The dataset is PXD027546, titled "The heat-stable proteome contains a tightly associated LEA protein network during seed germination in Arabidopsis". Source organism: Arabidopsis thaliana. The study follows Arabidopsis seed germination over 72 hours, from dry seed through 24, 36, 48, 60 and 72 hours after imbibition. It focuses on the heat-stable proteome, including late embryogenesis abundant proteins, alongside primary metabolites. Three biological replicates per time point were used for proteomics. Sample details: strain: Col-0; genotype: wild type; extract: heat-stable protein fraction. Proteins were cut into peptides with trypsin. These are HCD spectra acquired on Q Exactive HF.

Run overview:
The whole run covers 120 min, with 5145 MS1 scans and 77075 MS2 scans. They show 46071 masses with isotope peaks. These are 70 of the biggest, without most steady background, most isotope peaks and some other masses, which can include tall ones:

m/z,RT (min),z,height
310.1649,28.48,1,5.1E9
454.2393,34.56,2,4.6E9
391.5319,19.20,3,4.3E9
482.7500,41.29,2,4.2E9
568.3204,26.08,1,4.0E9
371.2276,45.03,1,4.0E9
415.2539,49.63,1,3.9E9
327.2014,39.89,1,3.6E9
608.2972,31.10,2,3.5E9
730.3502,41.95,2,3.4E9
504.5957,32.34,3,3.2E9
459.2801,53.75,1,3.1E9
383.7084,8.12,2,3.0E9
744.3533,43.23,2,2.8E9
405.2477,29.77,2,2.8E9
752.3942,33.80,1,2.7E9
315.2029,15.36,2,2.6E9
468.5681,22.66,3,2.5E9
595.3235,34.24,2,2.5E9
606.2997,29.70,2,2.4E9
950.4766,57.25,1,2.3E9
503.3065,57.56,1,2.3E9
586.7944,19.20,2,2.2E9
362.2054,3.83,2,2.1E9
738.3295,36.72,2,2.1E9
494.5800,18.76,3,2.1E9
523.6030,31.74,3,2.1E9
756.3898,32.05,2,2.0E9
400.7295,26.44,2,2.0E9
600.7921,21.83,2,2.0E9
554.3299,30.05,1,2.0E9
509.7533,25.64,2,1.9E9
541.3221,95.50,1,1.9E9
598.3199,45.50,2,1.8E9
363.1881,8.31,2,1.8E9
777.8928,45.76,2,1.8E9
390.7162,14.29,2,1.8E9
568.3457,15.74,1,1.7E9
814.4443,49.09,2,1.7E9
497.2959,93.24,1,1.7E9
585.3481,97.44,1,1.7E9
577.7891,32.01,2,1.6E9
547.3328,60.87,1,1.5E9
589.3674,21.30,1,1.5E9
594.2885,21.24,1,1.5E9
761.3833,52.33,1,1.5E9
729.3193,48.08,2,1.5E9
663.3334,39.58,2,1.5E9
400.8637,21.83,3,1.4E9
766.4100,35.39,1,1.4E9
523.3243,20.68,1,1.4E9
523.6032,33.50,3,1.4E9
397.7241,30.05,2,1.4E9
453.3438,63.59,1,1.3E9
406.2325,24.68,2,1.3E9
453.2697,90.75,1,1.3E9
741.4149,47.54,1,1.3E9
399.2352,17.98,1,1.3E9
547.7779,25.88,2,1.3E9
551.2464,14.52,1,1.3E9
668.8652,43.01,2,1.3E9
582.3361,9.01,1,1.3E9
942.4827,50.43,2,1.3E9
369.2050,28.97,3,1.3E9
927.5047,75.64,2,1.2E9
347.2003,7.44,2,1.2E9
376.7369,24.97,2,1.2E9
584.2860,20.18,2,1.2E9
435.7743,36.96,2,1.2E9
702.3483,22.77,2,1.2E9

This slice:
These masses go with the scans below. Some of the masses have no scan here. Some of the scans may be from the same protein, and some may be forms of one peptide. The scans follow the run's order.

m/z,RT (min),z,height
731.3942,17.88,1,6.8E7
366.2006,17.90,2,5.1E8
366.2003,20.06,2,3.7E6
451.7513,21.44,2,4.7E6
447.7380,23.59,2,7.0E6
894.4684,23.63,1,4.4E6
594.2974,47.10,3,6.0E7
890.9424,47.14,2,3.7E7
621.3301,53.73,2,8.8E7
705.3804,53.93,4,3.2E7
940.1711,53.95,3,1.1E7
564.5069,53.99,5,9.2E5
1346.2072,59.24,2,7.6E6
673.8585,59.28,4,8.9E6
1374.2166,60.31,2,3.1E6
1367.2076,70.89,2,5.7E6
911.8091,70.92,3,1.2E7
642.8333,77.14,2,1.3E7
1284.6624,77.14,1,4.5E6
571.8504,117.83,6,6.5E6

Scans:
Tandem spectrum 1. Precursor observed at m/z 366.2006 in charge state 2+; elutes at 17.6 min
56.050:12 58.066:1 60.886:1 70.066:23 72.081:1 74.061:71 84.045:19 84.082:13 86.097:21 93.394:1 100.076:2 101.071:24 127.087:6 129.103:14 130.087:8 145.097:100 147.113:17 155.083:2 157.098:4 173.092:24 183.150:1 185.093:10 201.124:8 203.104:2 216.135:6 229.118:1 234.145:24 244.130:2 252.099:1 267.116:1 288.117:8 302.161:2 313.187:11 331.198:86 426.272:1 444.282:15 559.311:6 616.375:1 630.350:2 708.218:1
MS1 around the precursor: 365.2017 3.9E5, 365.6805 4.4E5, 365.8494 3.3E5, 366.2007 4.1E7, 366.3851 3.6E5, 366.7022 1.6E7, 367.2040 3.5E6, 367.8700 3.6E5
Best hit: TADLPSK
Reliability: 0.99
From: 1-Cys peroxiredoxin PER1 (PER1, O04005) (or a close relative)
Matched peaks: [(147.113, "y1 +K"), (234.145, "y2 +S"), (331.198, "y3 +P"), (444.282, "y4 +L"), (559.311, "y5 +D"), (630.350, "y6 +A"), (173.092, "b2 +TA"), (288.117, "b3 +D"), (129.103, "y1-H2O"), (130.087, "y1-NH3"), (216.135, "y2-H2O"), (313.187, "y3-H2O"), (426.272, "y4-H2O"), (155.083, "b2-H2O"), (74.061, "a1"), (145.097, "a2"), (157.098, "int PS-CO"), (185.093, "int PS"), (201.124, "int DL-CO"), (229.118, "int DL"), (70.066, "Imm-P"), (84.082, "Imm-K-NH3"), (86.097, "Imm-L/I")]

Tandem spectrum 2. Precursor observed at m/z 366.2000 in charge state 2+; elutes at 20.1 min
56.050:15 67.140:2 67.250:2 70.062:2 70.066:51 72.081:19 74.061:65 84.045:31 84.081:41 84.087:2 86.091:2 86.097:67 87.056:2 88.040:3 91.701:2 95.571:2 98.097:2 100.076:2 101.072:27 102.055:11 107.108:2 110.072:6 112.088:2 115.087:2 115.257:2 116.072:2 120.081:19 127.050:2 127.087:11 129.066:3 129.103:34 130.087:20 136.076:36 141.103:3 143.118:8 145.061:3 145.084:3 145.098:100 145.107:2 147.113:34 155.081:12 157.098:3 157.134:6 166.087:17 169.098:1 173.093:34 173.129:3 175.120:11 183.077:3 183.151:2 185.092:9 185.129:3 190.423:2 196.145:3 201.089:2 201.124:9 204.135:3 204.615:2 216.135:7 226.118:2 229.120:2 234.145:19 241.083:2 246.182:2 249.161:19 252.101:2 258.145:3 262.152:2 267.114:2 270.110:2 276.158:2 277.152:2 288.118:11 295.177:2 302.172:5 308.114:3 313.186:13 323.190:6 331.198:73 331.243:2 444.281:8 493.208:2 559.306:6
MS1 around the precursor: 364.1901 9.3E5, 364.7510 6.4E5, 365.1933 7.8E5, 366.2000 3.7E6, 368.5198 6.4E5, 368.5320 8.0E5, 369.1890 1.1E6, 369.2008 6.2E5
Same precursor as scan 1, but 2 min later. Recurring here: scan 1's b2, b3, y1, y2, y3, y4 and y5.
Best hit: TADLPSK
Reliability: 0.98
From: 1-Cys peroxiredoxin PER1 (PER1, O04005) (or a close relative)
Matched peaks: [(147.113, "y1 +K"), (234.145, "y2 +S"), (331.198, "y3 +P"), (444.281, "y4 +L"), (559.306, "y5 +D"), (173.093, "b2 +TA"), (288.118, "b3 +D"), (129.103, "y1-H2O"), (130.087, "y1-NH3"), (216.135, "y2-H2O"), (313.186, "y3-H2O"), (155.081, "b2-H2O"), (270.110, "b3-H2O"), (74.061, "a1"), (145.098, "a2"), (157.098, "int PS-CO"), (185.092, "int PS"), (201.124, "int DL-CO"), (229.120, "int DL"), (70.066, "Imm-P"), (84.081, "Imm-K-NH3"), (86.097, "Imm-L/I"), (88.040, "Imm-D")]

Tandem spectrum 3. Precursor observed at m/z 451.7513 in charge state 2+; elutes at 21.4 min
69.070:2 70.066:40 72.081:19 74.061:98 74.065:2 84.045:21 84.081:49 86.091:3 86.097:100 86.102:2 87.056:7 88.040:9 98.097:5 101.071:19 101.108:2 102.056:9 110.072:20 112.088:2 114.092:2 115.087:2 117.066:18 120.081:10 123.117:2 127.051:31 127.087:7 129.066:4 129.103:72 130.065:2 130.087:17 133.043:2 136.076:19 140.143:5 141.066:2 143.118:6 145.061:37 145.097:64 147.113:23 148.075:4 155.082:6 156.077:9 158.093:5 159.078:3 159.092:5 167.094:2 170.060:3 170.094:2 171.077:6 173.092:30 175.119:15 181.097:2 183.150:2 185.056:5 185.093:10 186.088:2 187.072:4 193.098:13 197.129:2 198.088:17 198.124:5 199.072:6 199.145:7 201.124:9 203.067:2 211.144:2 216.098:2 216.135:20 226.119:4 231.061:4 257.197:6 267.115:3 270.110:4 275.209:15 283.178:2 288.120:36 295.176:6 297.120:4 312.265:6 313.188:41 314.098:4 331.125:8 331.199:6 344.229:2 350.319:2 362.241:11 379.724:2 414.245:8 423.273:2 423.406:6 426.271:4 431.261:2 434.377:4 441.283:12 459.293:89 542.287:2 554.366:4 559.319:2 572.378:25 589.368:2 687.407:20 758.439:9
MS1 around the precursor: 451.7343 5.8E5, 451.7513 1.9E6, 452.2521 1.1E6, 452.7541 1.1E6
Best hit: [+43.0058]-TADLPSKK
Reliability: 0.90
From: 1-Cys peroxiredoxin PER1 (PER1, O04005)
Matched peaks: [(147.113, "y1 +K"), (275.209, "y2 +K"), (362.241, "y3 +S"), (459.293, "y4 +P"), (572.378, "y5 +L"), (687.407, "y6 +D"), (758.439, "y7 +A"), (379.724, "y7++"), (145.061, "b1 +[+43.0058]-T"), (216.098, "b2 +A"), (331.125, "b3 +D"), (129.103, "y1-H2O"), (130.087, "y1-NH3"), (257.197, "y2-H2O"), (344.229, "y3-H2O"), (441.283, "y4-H2O"), (554.366, "y5-H2O"), (198.088, "b2-H2O"), (117.066, "a1"), (295.176, "int PSK-H2O"), (313.188, "int PSK"), (426.271, "int LPSK"), (70.066, "Imm-P"), (74.061, "Imm-T"), (84.081, "Imm-K-NH3"), (86.097, "Imm-L/I"), (88.040, "Imm-D"), (101.108, "Imm-K")]

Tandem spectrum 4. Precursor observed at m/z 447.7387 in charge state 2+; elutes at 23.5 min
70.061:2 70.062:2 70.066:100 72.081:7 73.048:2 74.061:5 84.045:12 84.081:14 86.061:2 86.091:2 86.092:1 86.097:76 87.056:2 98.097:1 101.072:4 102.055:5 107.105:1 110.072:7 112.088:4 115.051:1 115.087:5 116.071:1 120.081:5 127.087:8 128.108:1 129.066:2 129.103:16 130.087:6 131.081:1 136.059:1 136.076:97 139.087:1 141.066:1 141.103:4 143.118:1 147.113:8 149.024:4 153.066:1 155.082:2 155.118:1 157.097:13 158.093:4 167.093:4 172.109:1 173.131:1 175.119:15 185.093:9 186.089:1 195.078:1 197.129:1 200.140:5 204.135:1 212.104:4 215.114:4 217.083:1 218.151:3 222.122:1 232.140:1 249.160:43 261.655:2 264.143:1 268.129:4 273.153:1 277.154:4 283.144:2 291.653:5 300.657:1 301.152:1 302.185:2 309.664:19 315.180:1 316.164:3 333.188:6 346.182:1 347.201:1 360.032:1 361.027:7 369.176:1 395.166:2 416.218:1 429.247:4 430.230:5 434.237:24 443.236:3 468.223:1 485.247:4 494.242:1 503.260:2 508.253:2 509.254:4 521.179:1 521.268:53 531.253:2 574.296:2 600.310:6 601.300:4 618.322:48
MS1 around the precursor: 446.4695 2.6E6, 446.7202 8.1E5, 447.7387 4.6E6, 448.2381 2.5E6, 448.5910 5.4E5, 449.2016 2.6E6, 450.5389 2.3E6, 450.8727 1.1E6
Best hit: LYPSTTGR
Reliability: 0.99
From: 1-Cys peroxiredoxin PER1 (PER1, O04005)
Matched peaks: [(175.119, "y1 +R"), (232.140, "y2 +G"), (333.188, "y3 +T"), (434.237, "y4 +T"), (521.268, "y5 +S"), (618.322, "y6 +P"), (309.664, "y6++"), (277.154, "b2 +LY"), (158.093, "y1-NH3"), (215.114, "y2-NH3"), (315.180, "y3-H2O"), (316.164, "y3-NH3"), (503.260, "y5-H2O"), (600.310, "y6-H2O"), (601.300, "y6-NH3"), (300.657, "y6-H2O++"), (301.152, "y6-NH3++"), (249.160, "a2"), (157.097, "int PS-CO"), (185.093, "int PS"), (70.066, "Imm-P"), (74.061, "Imm-T"), (86.097, "Imm-L/I"), (112.088, "Imm-R-NH3"), (136.076, "Imm-Y")]

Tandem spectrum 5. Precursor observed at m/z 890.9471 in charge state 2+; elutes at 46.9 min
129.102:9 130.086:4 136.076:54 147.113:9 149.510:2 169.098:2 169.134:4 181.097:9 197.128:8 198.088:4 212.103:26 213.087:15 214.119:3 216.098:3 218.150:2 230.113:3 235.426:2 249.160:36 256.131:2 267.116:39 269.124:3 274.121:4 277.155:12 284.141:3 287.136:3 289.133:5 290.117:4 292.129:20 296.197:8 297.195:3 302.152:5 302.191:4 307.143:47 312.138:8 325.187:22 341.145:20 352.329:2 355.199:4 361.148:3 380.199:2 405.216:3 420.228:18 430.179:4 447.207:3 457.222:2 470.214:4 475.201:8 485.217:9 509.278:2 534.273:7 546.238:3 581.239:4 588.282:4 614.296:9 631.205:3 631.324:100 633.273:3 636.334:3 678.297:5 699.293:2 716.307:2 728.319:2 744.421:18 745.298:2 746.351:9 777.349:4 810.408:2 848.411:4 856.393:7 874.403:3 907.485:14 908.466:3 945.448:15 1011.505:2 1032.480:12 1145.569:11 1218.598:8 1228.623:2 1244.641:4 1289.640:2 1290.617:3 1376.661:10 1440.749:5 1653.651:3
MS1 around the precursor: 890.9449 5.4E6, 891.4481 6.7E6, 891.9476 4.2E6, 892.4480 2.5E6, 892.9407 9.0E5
Best hit: PDQPVVISPAVSDEEAK
Reliability: 0.90
From: 1-Cys peroxiredoxin PER1 (PER1, O04005)
Matched peaks: [(147.113, "y1 +K"), (218.150, "y2 +A"), (678.297, "y6"), (777.349, "y7 +V"), (848.411, "y8 +A"), (945.448, "y9 +P"), (1032.480, "y10 +S"), (1145.569, "y11 +I"), (1244.641, "y12 +V"), (1440.749, "y14 +PV"), (213.087, "b2 +PD"), (341.145, "b3 +Q"), (636.334, "b6 +PVV"), (129.102, "y1-H2O"), (130.086, "y1-NH3")]

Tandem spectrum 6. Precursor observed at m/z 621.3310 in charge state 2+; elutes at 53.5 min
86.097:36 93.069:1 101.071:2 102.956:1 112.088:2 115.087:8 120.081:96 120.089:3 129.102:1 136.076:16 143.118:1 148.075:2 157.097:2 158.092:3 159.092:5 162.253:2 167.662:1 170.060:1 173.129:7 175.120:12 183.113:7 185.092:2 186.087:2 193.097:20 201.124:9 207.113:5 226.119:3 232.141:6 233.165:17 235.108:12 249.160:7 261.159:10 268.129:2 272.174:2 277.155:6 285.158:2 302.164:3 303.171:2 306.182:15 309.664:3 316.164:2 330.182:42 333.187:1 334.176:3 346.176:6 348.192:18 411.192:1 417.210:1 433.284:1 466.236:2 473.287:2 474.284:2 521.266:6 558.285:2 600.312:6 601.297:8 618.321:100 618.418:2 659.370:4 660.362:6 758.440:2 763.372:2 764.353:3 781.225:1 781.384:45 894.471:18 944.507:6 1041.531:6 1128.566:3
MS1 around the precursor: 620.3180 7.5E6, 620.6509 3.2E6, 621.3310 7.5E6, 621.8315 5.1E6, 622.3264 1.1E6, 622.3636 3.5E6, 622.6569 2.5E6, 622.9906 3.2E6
Relative to scan 4, the neutral mass is about 347.18 Da heavier. The peaks in common include scan 4's y1, y2, y3, y5, y6 and y6++.
Best hit: LSFLYPSTTGR
Reliability: 0.99
From: 1-Cys peroxiredoxin PER1 (PER1, O04005)
Matched peaks: [(175.120, "y1 +R"), (232.141, "y2 +G"), (333.187, "y3 +T"), (521.266, "y5 +ST"), (618.321, "y6 +P"), (309.664, "y6++"), (781.384, "y7 +Y"), (894.471, "y8 +L"), (1041.531, "y9 +F"), (1128.566, "y10 +S"), (201.124, "b2 +LS"), (348.192, "b3 +F"), (158.092, "y1-NH3"), (316.164, "y3-NH3"), (417.210, "y4-NH3"), (600.312, "y6-H2O"), (601.297, "y6-NH3"), (763.372, "y7-H2O"), (764.353, "y7-NH3"), (183.113, "b2-H2O"), (330.182, "b3-H2O"), (173.129, "a2"), (157.097, "int PS-CO"), (185.092, "int PS"), (207.113, "int SF-CO"), (233.165, "int FL-CO"), (235.108, "int SF"), (249.160, "int LY-CO"), (261.159, "int FL"), (277.155, "int LY"), (86.097, "Imm-L/I"), (112.088, "Imm-R-NH3"), (120.081, "Imm-F"), (136.076, "Imm-Y")]

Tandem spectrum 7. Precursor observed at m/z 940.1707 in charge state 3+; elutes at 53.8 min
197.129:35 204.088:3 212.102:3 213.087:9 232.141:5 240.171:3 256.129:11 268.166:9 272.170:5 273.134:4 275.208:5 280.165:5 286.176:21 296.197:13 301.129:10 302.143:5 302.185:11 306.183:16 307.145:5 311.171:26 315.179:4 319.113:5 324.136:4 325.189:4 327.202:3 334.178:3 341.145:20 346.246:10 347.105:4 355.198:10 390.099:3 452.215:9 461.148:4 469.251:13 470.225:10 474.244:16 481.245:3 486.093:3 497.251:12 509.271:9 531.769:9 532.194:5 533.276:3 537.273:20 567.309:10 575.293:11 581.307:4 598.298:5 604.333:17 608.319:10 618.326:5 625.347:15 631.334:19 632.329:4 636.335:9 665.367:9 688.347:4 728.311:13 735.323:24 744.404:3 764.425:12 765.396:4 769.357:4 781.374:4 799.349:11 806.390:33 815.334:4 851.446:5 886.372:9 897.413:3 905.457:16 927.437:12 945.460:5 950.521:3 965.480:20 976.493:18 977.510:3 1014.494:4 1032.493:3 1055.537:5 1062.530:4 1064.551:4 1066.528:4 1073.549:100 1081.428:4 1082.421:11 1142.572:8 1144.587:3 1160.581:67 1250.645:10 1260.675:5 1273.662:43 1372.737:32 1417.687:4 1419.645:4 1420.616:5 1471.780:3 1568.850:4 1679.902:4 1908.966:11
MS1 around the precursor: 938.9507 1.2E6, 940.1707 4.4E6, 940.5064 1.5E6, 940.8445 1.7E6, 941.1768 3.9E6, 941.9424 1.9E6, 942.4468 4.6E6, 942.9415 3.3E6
Best hit: IATPVNWKPDQPVVISPAVSDEEAKK
Reliability: 0.99
From: 1-Cys peroxiredoxin PER1 (PER1, O04005)
Matched peaks: [(275.208, "y2 +KK"), (346.246, "y3 +A"), (604.333, "y5 +EE"), (806.390, "y7 +SD"), (905.457, "y8 +V"), (976.493, "y9 +A"), (1073.549, "y10 +P"), (537.273, "y10++"), (1160.581, "y11 +S"), (1273.662, "y12 +I"), (1372.737, "y13 +V"), (1568.850, "y15 +PV"), (286.176, "b3 +IAT"), (1250.645, "b11"), (1055.537, "y10-H2O"), (1142.572, "y11-H2O"), (1679.902, "y16-NH3"), (268.166, "b3-H2O"), (765.396, "b7-NH3"), (764.425, "b14-H2O++"), (197.129, "int PV"), (213.087, "int PD"), (256.129, "int SPA"), (273.134, "int NW-CO"), (296.197, "int PVV"), (301.129, "int NW"), (311.171, "int PVN"), (315.179, "int WK"), (325.189, "int QPV"), (341.145, "int PDQ"), (355.198, "int SPAV"), (461.148, "int SDEE"), (470.225, "int PAVSD"), (497.251, "int PVNW"), (625.347, "int PVNWK"), (636.335, "int PDQPVV")]

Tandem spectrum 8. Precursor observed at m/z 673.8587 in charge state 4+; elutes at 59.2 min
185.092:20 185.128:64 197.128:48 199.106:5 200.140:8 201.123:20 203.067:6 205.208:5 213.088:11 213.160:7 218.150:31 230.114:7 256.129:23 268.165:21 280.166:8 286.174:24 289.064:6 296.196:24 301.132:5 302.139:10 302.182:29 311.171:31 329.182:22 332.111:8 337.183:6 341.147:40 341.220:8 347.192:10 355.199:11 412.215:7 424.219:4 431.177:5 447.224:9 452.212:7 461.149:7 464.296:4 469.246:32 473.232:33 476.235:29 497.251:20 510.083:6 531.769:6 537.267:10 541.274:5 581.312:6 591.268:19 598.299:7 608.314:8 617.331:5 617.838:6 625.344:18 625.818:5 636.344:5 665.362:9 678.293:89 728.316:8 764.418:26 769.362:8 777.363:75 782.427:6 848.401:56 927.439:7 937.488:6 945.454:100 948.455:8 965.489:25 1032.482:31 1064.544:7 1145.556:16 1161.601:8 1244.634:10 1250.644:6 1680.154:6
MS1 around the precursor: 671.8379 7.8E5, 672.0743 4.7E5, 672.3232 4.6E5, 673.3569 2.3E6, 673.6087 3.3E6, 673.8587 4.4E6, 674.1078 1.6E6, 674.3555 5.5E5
Best hit: IATPVNWKPDQPVVISPAVSDEEAK at M+2
Reliability: 0.99
From: 1-Cys peroxiredoxin PER1 (PER1, O04005)
Matched peaks: [(218.150, "y2 +AK"), (347.192, "y3 +E"), (476.235, "y4 +E"), (591.268, "y5 +D"), (678.293, "y6 +S"), (777.363, "y7 +V"), (848.401, "y8 +A"), (945.454, "y9 +P"), (473.232, "y9++"), (1032.482, "y10 +S"), (1145.556, "y11 +I"), (1244.634, "y12 +V"), (185.128, "b2 +IA"), (286.174, "b3 +T"), (782.427, "b7"), (1250.644, "b11"), (200.140, "y2-H2O"), (201.123, "y2-NH3"), (329.182, "y3-H2O"), (927.439, "y9-H2O"), (268.165, "b3-H2O"), (764.418, "b7-H2O"), (185.092, "int SP"), (197.128, "int PV"), (199.106, "int TP"), (203.067, "int SD"), (213.088, "int PD"), (213.160, "int VI"), (256.129, "int SPA"), (296.196, "int PVV"), (311.171, "int PVN"), (332.111, "int SDE"), (341.147, "int PDQ"), (355.199, "int SPAV"), (431.177, "int VSDE"), (461.149, "int SDEE"), (497.251, "int PVNW"), (537.267, "int PDQPV"), (625.344, "int PVNWK")]

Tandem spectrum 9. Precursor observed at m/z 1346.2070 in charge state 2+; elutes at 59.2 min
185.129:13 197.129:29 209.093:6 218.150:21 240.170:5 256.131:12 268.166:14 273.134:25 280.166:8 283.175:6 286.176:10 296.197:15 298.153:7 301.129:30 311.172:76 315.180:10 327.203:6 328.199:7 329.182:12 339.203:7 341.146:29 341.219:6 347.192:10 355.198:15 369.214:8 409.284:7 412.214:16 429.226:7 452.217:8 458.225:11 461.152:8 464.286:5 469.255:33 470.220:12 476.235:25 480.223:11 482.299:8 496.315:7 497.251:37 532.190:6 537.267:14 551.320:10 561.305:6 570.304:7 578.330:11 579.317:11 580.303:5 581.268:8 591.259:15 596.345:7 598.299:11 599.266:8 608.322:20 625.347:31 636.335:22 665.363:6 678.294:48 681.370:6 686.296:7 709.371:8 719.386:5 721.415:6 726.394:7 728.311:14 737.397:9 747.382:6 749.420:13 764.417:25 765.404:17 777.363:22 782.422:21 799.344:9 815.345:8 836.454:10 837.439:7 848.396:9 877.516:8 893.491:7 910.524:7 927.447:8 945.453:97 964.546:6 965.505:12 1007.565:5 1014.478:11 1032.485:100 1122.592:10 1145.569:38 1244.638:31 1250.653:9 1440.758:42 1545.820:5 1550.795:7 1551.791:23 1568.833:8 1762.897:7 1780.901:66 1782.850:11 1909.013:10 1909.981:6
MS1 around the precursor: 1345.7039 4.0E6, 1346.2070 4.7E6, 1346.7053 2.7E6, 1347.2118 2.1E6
Best hit: IATPVNWKPDQPVVISPAVSDEEAK at M+1
Reliability: 0.99
From: 1-Cys peroxiredoxin PER1 (PER1, O04005)
Matched peaks: [(218.150, "y2 +AK"), (347.192, "y3 +E"), (476.235, "y4 +E"), (591.259, "y5 +D"), (678.294, "y6 +S"), (777.363, "y7 +V"), (848.396, "y8 +A"), (945.453, "y9 +P"), (1032.485, "y10 +S"), (1145.569, "y11 +I"), (1244.638, "y12 +V"), (1440.758, "y14 +PV"), (1568.833, "y15 +Q"), (1780.901, "y17 +PD"), (185.129, "b2 +IA"), (286.176, "b3 +T"), (482.299, "b5 +PV"), (596.345, "b6 +N"), (782.422, "b7 +W"), (910.524, "b8 +K"), (1007.565, "b9 +P"), (1122.592, "b10 +D"), (1250.653, "b11 +Q"), (329.182, "y3-H2O"), (458.225, "y4-H2O"), (927.447, "y9-H2O"), (1014.478, "y10-H2O"), (1550.795, "y15-H2O"), (1551.791, "y15-NH3"), (1762.897, "y17-H2O"), (268.166, "b3-H2O"), (464.286, "b5-H2O"), (578.330, "b6-H2O"), (579.317, "b6-NH3"), (764.417, "b7-H2O"), (893.491, "b8-NH3"), (197.129, "int PV"), (256.131, "int SPA"), (273.134, "int NW-CO"), (296.197, "int PVV"), (301.129, "int NW"), (311.172, "int PVN"), (315.180, "int WK"), (341.146, "int PDQ"), (355.198, "int SPAV"), (369.214, "int ATPV"), (409.284, "int PVVI"), (429.226, "int NWK"), (461.152, "int SDEE"), (496.315, "int PVVIS"), (497.251, "int PVNW"), (537.267, "int PDQPV"), (599.266, "int PAVSDE"), (625.347, "int PVNWK"), (636.335, "int PDQPVV")]

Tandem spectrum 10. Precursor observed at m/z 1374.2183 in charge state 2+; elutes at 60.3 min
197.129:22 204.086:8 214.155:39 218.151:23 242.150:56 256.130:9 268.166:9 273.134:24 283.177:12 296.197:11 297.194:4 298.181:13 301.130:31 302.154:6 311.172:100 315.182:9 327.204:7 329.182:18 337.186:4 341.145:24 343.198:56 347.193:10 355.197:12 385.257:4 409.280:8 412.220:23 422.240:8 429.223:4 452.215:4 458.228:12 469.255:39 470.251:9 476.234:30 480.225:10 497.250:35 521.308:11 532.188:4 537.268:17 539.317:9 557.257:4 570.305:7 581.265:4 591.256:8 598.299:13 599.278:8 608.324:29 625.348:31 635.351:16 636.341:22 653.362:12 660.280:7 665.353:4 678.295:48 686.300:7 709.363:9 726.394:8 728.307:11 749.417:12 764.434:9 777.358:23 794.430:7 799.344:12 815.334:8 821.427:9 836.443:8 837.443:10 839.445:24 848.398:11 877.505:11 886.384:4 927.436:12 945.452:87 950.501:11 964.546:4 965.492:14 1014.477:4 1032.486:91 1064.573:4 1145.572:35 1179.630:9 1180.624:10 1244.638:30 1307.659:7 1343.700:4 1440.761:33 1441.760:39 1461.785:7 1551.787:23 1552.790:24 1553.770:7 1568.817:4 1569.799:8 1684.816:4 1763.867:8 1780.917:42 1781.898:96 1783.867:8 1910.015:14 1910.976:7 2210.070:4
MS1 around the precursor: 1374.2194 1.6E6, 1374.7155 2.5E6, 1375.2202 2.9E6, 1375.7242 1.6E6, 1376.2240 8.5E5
Against scan 5, the neutral mass is about 966.54 Da heavier. The peaks in common include scan 5's y6, y7, y8, y9, y10, y11, y12 and y14. Shifted by that mass: that scan's b2 to 1179.630 (b10 here), b3 to 1307.659 (b11 here).
Best hit: [+57.0215]-IATPVNWKPDQPVVISPAVSDEEAK
Reliability: 0.75
From: 1-Cys peroxiredoxin PER1 (PER1, O04005), if the peptide is right
Matched peaks: [(218.151, "y2 +AK"), (347.193, "y3 +E"), (476.234, "y4 +E"), (591.256, "y5 +D"), (678.295, "y6 +S"), (777.358, "y7 +V"), (848.398, "y8 +A"), (945.452, "y9 +P"), (1032.486, "y10 +S"), (1145.572, "y11 +I"), (1244.638, "y12 +V"), (1343.700, "y13 +V"), (1440.761, "y14 +P"), (1568.817, "y15 +Q"), (1780.917, "y17 +PD"), (242.150, "b2 +[+57.0215]-IA"), (343.198, "b3 +T"), (539.317, "b5 +PV"), (653.362, "b6 +N"), (839.445, "b7 +W"), (1179.630, "b10 +KPD"), (1307.659, "b11 +Q"), (329.182, "y3-H2O"), (458.228, "y4-H2O"), (660.280, "y6-H2O"), (927.436, "y9-H2O"), (1014.477, "y10-H2O"), (1551.787, "y15-NH3"), (1763.867, "y17-NH3"), (422.240, "b4-H2O"), (521.308, "b5-H2O"), (635.351, "b6-H2O"), (636.341, "b6-NH3"), (821.427, "b7-H2O"), (950.501, "b8-NH3"), (214.155, "a2"), (197.129, "int PV"), (256.130, "int SPA"), (268.166, "int PAV"), (273.134, "int NW-CO"), (296.197, "int PVV"), (301.130, "int NW"), (311.172, "int PVN"), (315.182, "int WK"), (341.145, "int PDQ"), (355.197, "int SPAV"), (409.280, "int PVVI"), (412.220, "int TPVN"), (429.223, "int NWK"), (497.250, "int PVNW"), (537.268, "int PDQPV"), (625.348, "int PVNWK"), (1180.624, "b10 isotope"), (1441.760, "y14 isotope"), (1552.790, "y15-NH3 isotope")]

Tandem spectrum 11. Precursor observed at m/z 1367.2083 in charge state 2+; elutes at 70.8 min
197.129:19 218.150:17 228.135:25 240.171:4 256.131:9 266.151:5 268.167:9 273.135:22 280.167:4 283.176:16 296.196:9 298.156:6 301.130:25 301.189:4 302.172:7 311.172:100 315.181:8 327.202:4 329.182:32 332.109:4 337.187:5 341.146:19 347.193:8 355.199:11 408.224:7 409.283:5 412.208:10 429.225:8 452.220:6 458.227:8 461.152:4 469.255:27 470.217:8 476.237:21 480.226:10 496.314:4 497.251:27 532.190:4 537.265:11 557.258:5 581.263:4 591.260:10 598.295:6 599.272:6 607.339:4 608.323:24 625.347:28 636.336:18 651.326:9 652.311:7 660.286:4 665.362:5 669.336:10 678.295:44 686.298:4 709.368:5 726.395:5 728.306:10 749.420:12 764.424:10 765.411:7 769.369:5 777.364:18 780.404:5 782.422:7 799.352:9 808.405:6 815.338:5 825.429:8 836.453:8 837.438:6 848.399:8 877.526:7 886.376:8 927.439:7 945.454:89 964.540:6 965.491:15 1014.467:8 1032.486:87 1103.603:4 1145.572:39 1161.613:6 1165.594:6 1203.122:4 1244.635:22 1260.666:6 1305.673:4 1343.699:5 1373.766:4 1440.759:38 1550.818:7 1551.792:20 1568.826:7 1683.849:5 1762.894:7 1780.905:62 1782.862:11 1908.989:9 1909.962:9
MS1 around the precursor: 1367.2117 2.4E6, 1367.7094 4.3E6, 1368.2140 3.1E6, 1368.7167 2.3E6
Against scan 5, the neutral mass is about 952.52 Da heavier. Recurring here: that scan's y6, y7, y8, y9, y10, y11, y12 and y14. Shifted by that mass: scan 5's b2 to 1165.594 (b10 here).
Best hit: [+43.0058]-IATPVNWKPDQPVVISPAVSDEEAK
Reliability: 0.90
From: 1-Cys peroxiredoxin PER1 (PER1, O04005)
Matched peaks: [(218.150, "y2 +AK"), (347.193, "y3 +E"), (476.237, "y4 +E"), (591.260, "y5 +D"), (678.295, "y6 +S"), (777.364, "y7 +V"), (848.399, "y8 +A"), (945.454, "y9 +P"), (1032.486, "y10 +S"), (1145.572, "y11 +I"), (1244.635, "y12 +V"), (1343.699, "y13 +V"), (1440.759, "y14 +P"), (1568.826, "y15 +Q"), (1683.849, "y16 +D"), (1780.905, "y17 +P"), (1908.989, "y18 +K"), (1203.122, "y22++"), (228.135, "b2 +[+43.0058]-IA"), (329.182, "b3 +T"), (825.429, "b7"), (1165.594, "b10 +KPD"), (458.227, "y4-H2O"), (660.286, "y6-H2O"), (927.439, "y9-H2O"), (1014.467, "y10-H2O"), (1550.818, "y15-H2O"), (1551.792, "y15-NH3"), (1762.894, "y17-H2O"), (311.172, "b3-H2O"), (408.224, "b4-H2O"), (808.405, "b7-NH3"), (301.189, "a3"), (197.129, "int PV"), (256.131, "int SPA"), (268.167, "int PAV"), (273.135, "int NW-CO"), (296.196, "int PVV"), (301.130, "int NW"), (315.181, "int WK"), (332.109, "int SDE"), (341.146, "int PDQ"), (355.199, "int SPAV"), (409.283, "int PVVI"), (429.225, "int NWK"), (461.152, "int SDEE"), (496.314, "int PVVIS"), (497.251, "int PVNW"), (537.265, "int PDQPV"), (599.272, "int PAVSDE"), (625.347, "int PVNWK"), (636.336, "int PDQPVV")]

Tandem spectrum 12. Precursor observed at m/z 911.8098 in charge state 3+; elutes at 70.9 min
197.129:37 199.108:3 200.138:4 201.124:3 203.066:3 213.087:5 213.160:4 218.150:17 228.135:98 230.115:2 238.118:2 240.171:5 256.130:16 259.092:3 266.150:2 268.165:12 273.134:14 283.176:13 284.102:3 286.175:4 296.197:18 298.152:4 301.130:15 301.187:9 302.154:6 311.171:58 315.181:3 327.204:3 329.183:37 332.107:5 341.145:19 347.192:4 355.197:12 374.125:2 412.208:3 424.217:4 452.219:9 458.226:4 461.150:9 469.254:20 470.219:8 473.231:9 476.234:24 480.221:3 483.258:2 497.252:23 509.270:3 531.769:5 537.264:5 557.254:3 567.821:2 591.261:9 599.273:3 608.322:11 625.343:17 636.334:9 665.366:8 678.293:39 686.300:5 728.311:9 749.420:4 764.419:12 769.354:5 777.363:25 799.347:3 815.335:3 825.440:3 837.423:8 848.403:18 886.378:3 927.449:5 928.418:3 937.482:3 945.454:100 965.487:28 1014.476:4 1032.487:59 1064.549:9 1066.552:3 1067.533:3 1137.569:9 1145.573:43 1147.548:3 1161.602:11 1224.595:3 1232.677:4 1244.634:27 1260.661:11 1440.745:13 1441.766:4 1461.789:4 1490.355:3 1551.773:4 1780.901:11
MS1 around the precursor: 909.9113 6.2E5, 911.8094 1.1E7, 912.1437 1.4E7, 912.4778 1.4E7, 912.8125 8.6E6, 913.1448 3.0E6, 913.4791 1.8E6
The same neutral mass as scan 11, at another charge and at about the same time. Recurring here: scan 11's y7, y8, y9, y10, y11, y12, y14 and y17.
Best hit: [+43.0058]-IATPVNWKPDQPVVISPAVSDEEAK
Reliability: 0.90
From: 1-Cys peroxiredoxin PER1 (PER1, O04005)
Matched peaks: [(218.150, "y2 +AK"), (347.192, "y3 +E"), (476.234, "y4 +E"), (591.261, "y5 +D"), (678.293, "y6 +S"), (777.363, "y7 +V"), (848.403, "y8 +A"), (945.454, "y9 +P"), (473.231, "y9++"), (1032.487, "y10 +S"), (1145.573, "y11 +I"), (1244.634, "y12 +V"), (1440.745, "y14 +PV"), (1780.901, "y17 +PDQ"), (228.135, "b2 +[+43.0058]-IA"), (329.183, "b3 +T"), (201.124, "y2-NH3"), (458.226, "y4-H2O"), (927.449, "y9-H2O"), (928.418, "y9-NH3"), (1014.476, "y10-H2O"), (311.171, "b3-H2O"), (200.138, "a2"), (301.187, "a3"), (197.129, "int PV"), (199.108, "int TP"), (203.066, "int SD"), (213.087, "int PD"), (213.160, "int VI"), (238.118, "int SPA-H2O"), (256.130, "int SPA"), (259.092, "int EE"), (268.165, "int PAV"), (273.134, "int NW-CO"), (296.197, "int PVV"), (301.130, "int NW"), (315.181, "int WK"), (332.107, "int SDE"), (341.145, "int PDQ"), (355.197, "int SPAV"), (461.150, "int SDEE"), (497.252, "int PVNW"), (537.264, "int PDQPV"), (625.343, "int PVNWK"), (636.334, "int PDQPVV")]

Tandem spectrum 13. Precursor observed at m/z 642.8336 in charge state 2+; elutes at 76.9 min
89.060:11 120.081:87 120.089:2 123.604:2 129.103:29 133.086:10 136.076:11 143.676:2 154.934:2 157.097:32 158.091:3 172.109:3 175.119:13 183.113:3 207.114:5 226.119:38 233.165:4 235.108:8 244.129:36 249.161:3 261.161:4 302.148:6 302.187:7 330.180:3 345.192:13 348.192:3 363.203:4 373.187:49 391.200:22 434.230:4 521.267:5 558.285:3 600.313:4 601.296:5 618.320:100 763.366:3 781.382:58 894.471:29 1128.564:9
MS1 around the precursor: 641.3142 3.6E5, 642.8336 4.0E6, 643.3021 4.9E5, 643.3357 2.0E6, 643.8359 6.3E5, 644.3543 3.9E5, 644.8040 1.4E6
Against scan 6, this peptide measures about 43.01 Da heavier. Shared peaks include scan 6's y1, y5, y6, y7, y8 and y10. Moved by the same mass: scan 6's b2 to 244.129, b3 to 391.200.
Best hit: [+43.0058]-LSFLYPSTTGR
Reliability: 0.90
From: 1-Cys peroxiredoxin PER1 (PER1, O04005)
Matched peaks: [(175.119, "y1 +R"), (434.230, "y4 +TTG"), (521.267, "y5 +S"), (618.320, "y6 +P"), (781.382, "y7 +Y"), (894.471, "y8 +L"), (1128.564, "y10 +SF"), (157.097, "b1 +[+43.0058]-L"), (244.129, "b2 +S"), (391.200, "b3 +F"), (158.091, "y1-NH3"), (600.313, "y6-H2O"), (601.296, "y6-NH3"), (763.366, "y7-H2O"), (226.119, "b2-H2O"), (373.187, "b3-H2O"), (129.103, "a1"), (363.203, "a3"), (207.114, "int SF-CO"), (233.165, "int FL-CO"), (235.108, "int SF"), (261.161, "int FL"), (330.180, "int SFL-H2O"), (348.192, "int SFL"), (120.081, "Imm-F"), (136.076, "Imm-Y")]

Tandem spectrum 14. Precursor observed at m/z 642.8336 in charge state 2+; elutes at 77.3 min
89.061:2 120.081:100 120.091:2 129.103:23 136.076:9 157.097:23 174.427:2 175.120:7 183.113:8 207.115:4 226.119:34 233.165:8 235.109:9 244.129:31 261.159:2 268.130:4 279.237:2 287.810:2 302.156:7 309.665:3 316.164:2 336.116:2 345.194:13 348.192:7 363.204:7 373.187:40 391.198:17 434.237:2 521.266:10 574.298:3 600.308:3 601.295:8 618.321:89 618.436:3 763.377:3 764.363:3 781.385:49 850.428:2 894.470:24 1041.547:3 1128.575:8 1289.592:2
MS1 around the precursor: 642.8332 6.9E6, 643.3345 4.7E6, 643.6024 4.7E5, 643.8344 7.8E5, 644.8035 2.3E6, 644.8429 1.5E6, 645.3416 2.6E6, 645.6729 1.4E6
The same precursor as scan 13 and at about the same time. The peaks in common include scan 13's b3, y1, y4, y5, y6, y7, y8 and y10.
Best hit: [+43.0058]-LSFLYPSTTGR
Reliability: 0.90
From: 1-Cys peroxiredoxin PER1 (PER1, O04005)
Matched peaks: [(175.120, "y1 +R"), (434.237, "y4 +TTG"), (521.266, "y5 +S"), (618.321, "y6 +P"), (309.665, "y6++"), (781.385, "y7 +Y"), (894.470, "y8 +L"), (1041.547, "y9 +F"), (1128.575, "y10 +S"), (157.097, "b1 +[+43.0058]-L"), (244.129, "b2 +S"), (391.198, "b3 +F"), (316.164, "y3-NH3"), (600.308, "y6-H2O"), (601.295, "y6-NH3"), (763.377, "y7-H2O"), (764.363, "y7-NH3"), (226.119, "b2-H2O"), (373.187, "b3-H2O"), (129.103, "a1"), (363.204, "a3"), (207.115, "int SF-CO"), (233.165, "int FL-CO"), (235.109, "int SF"), (261.159, "int FL"), (348.192, "int SFL"), (120.081, "Imm-F"), (136.076, "Imm-Y")]

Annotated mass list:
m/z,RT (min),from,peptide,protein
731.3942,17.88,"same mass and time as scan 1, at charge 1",TADLPSK,PER1 (or a close relative)
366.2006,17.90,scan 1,TADLPSK,PER1 (or a close relative)
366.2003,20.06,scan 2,TADLPSK,PER1 (or a close relative)
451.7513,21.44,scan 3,[+43.0058]-TADLPSKK,PER1
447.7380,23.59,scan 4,LYPSTTGR,PER1
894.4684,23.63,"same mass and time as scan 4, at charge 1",LYPSTTGR,PER1
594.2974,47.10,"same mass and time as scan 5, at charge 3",PDQPVVISPAVSDEEAK,PER1
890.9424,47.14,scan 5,PDQPVVISPAVSDEEAK,PER1
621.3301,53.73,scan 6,LSFLYPSTTGR,PER1
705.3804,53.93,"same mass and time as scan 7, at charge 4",IATPVNWKPDQPVVISPAVSDEEAKK,PER1
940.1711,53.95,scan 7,IATPVNWKPDQPVVISPAVSDEEAKK,PER1
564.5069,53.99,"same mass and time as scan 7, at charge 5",IATPVNWKPDQPVVISPAVSDEEAKK,PER1
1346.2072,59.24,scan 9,IATPVNWKPDQPVVISPAVSDEEAK at M+1,PER1
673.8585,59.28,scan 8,IATPVNWKPDQPVVISPAVSDEEAK at M+2,PER1
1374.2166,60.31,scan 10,[+57.0215]-IATPVNWKPDQPVVISPAVSDEEAK (uncertain),"PER1, if the peptide is right"
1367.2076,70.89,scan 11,[+43.0058]-IATPVNWKPDQPVVISPAVSDEEAK,PER1
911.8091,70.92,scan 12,[+43.0058]-IATPVNWKPDQPVVISPAVSDEEAK,PER1
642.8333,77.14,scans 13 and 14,[+43.0058]-LSFLYPSTTGR,PER1
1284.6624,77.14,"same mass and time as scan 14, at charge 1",[+43.0058]-LSFLYPSTTGR,PER1
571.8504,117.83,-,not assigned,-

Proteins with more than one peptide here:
- Scans 1, 2, 3, 4, 5, 6, 7, 8, 9, 11, 12, 13 and 14: 7 peptides of 1-Cys peroxiredoxin PER1 (PER1, O04005). These scans cover residues 135-145, 167-192 and 200-207 of its 216 residues. 1 of the peptides could also come from a close relative. Scan 10 may belong here too.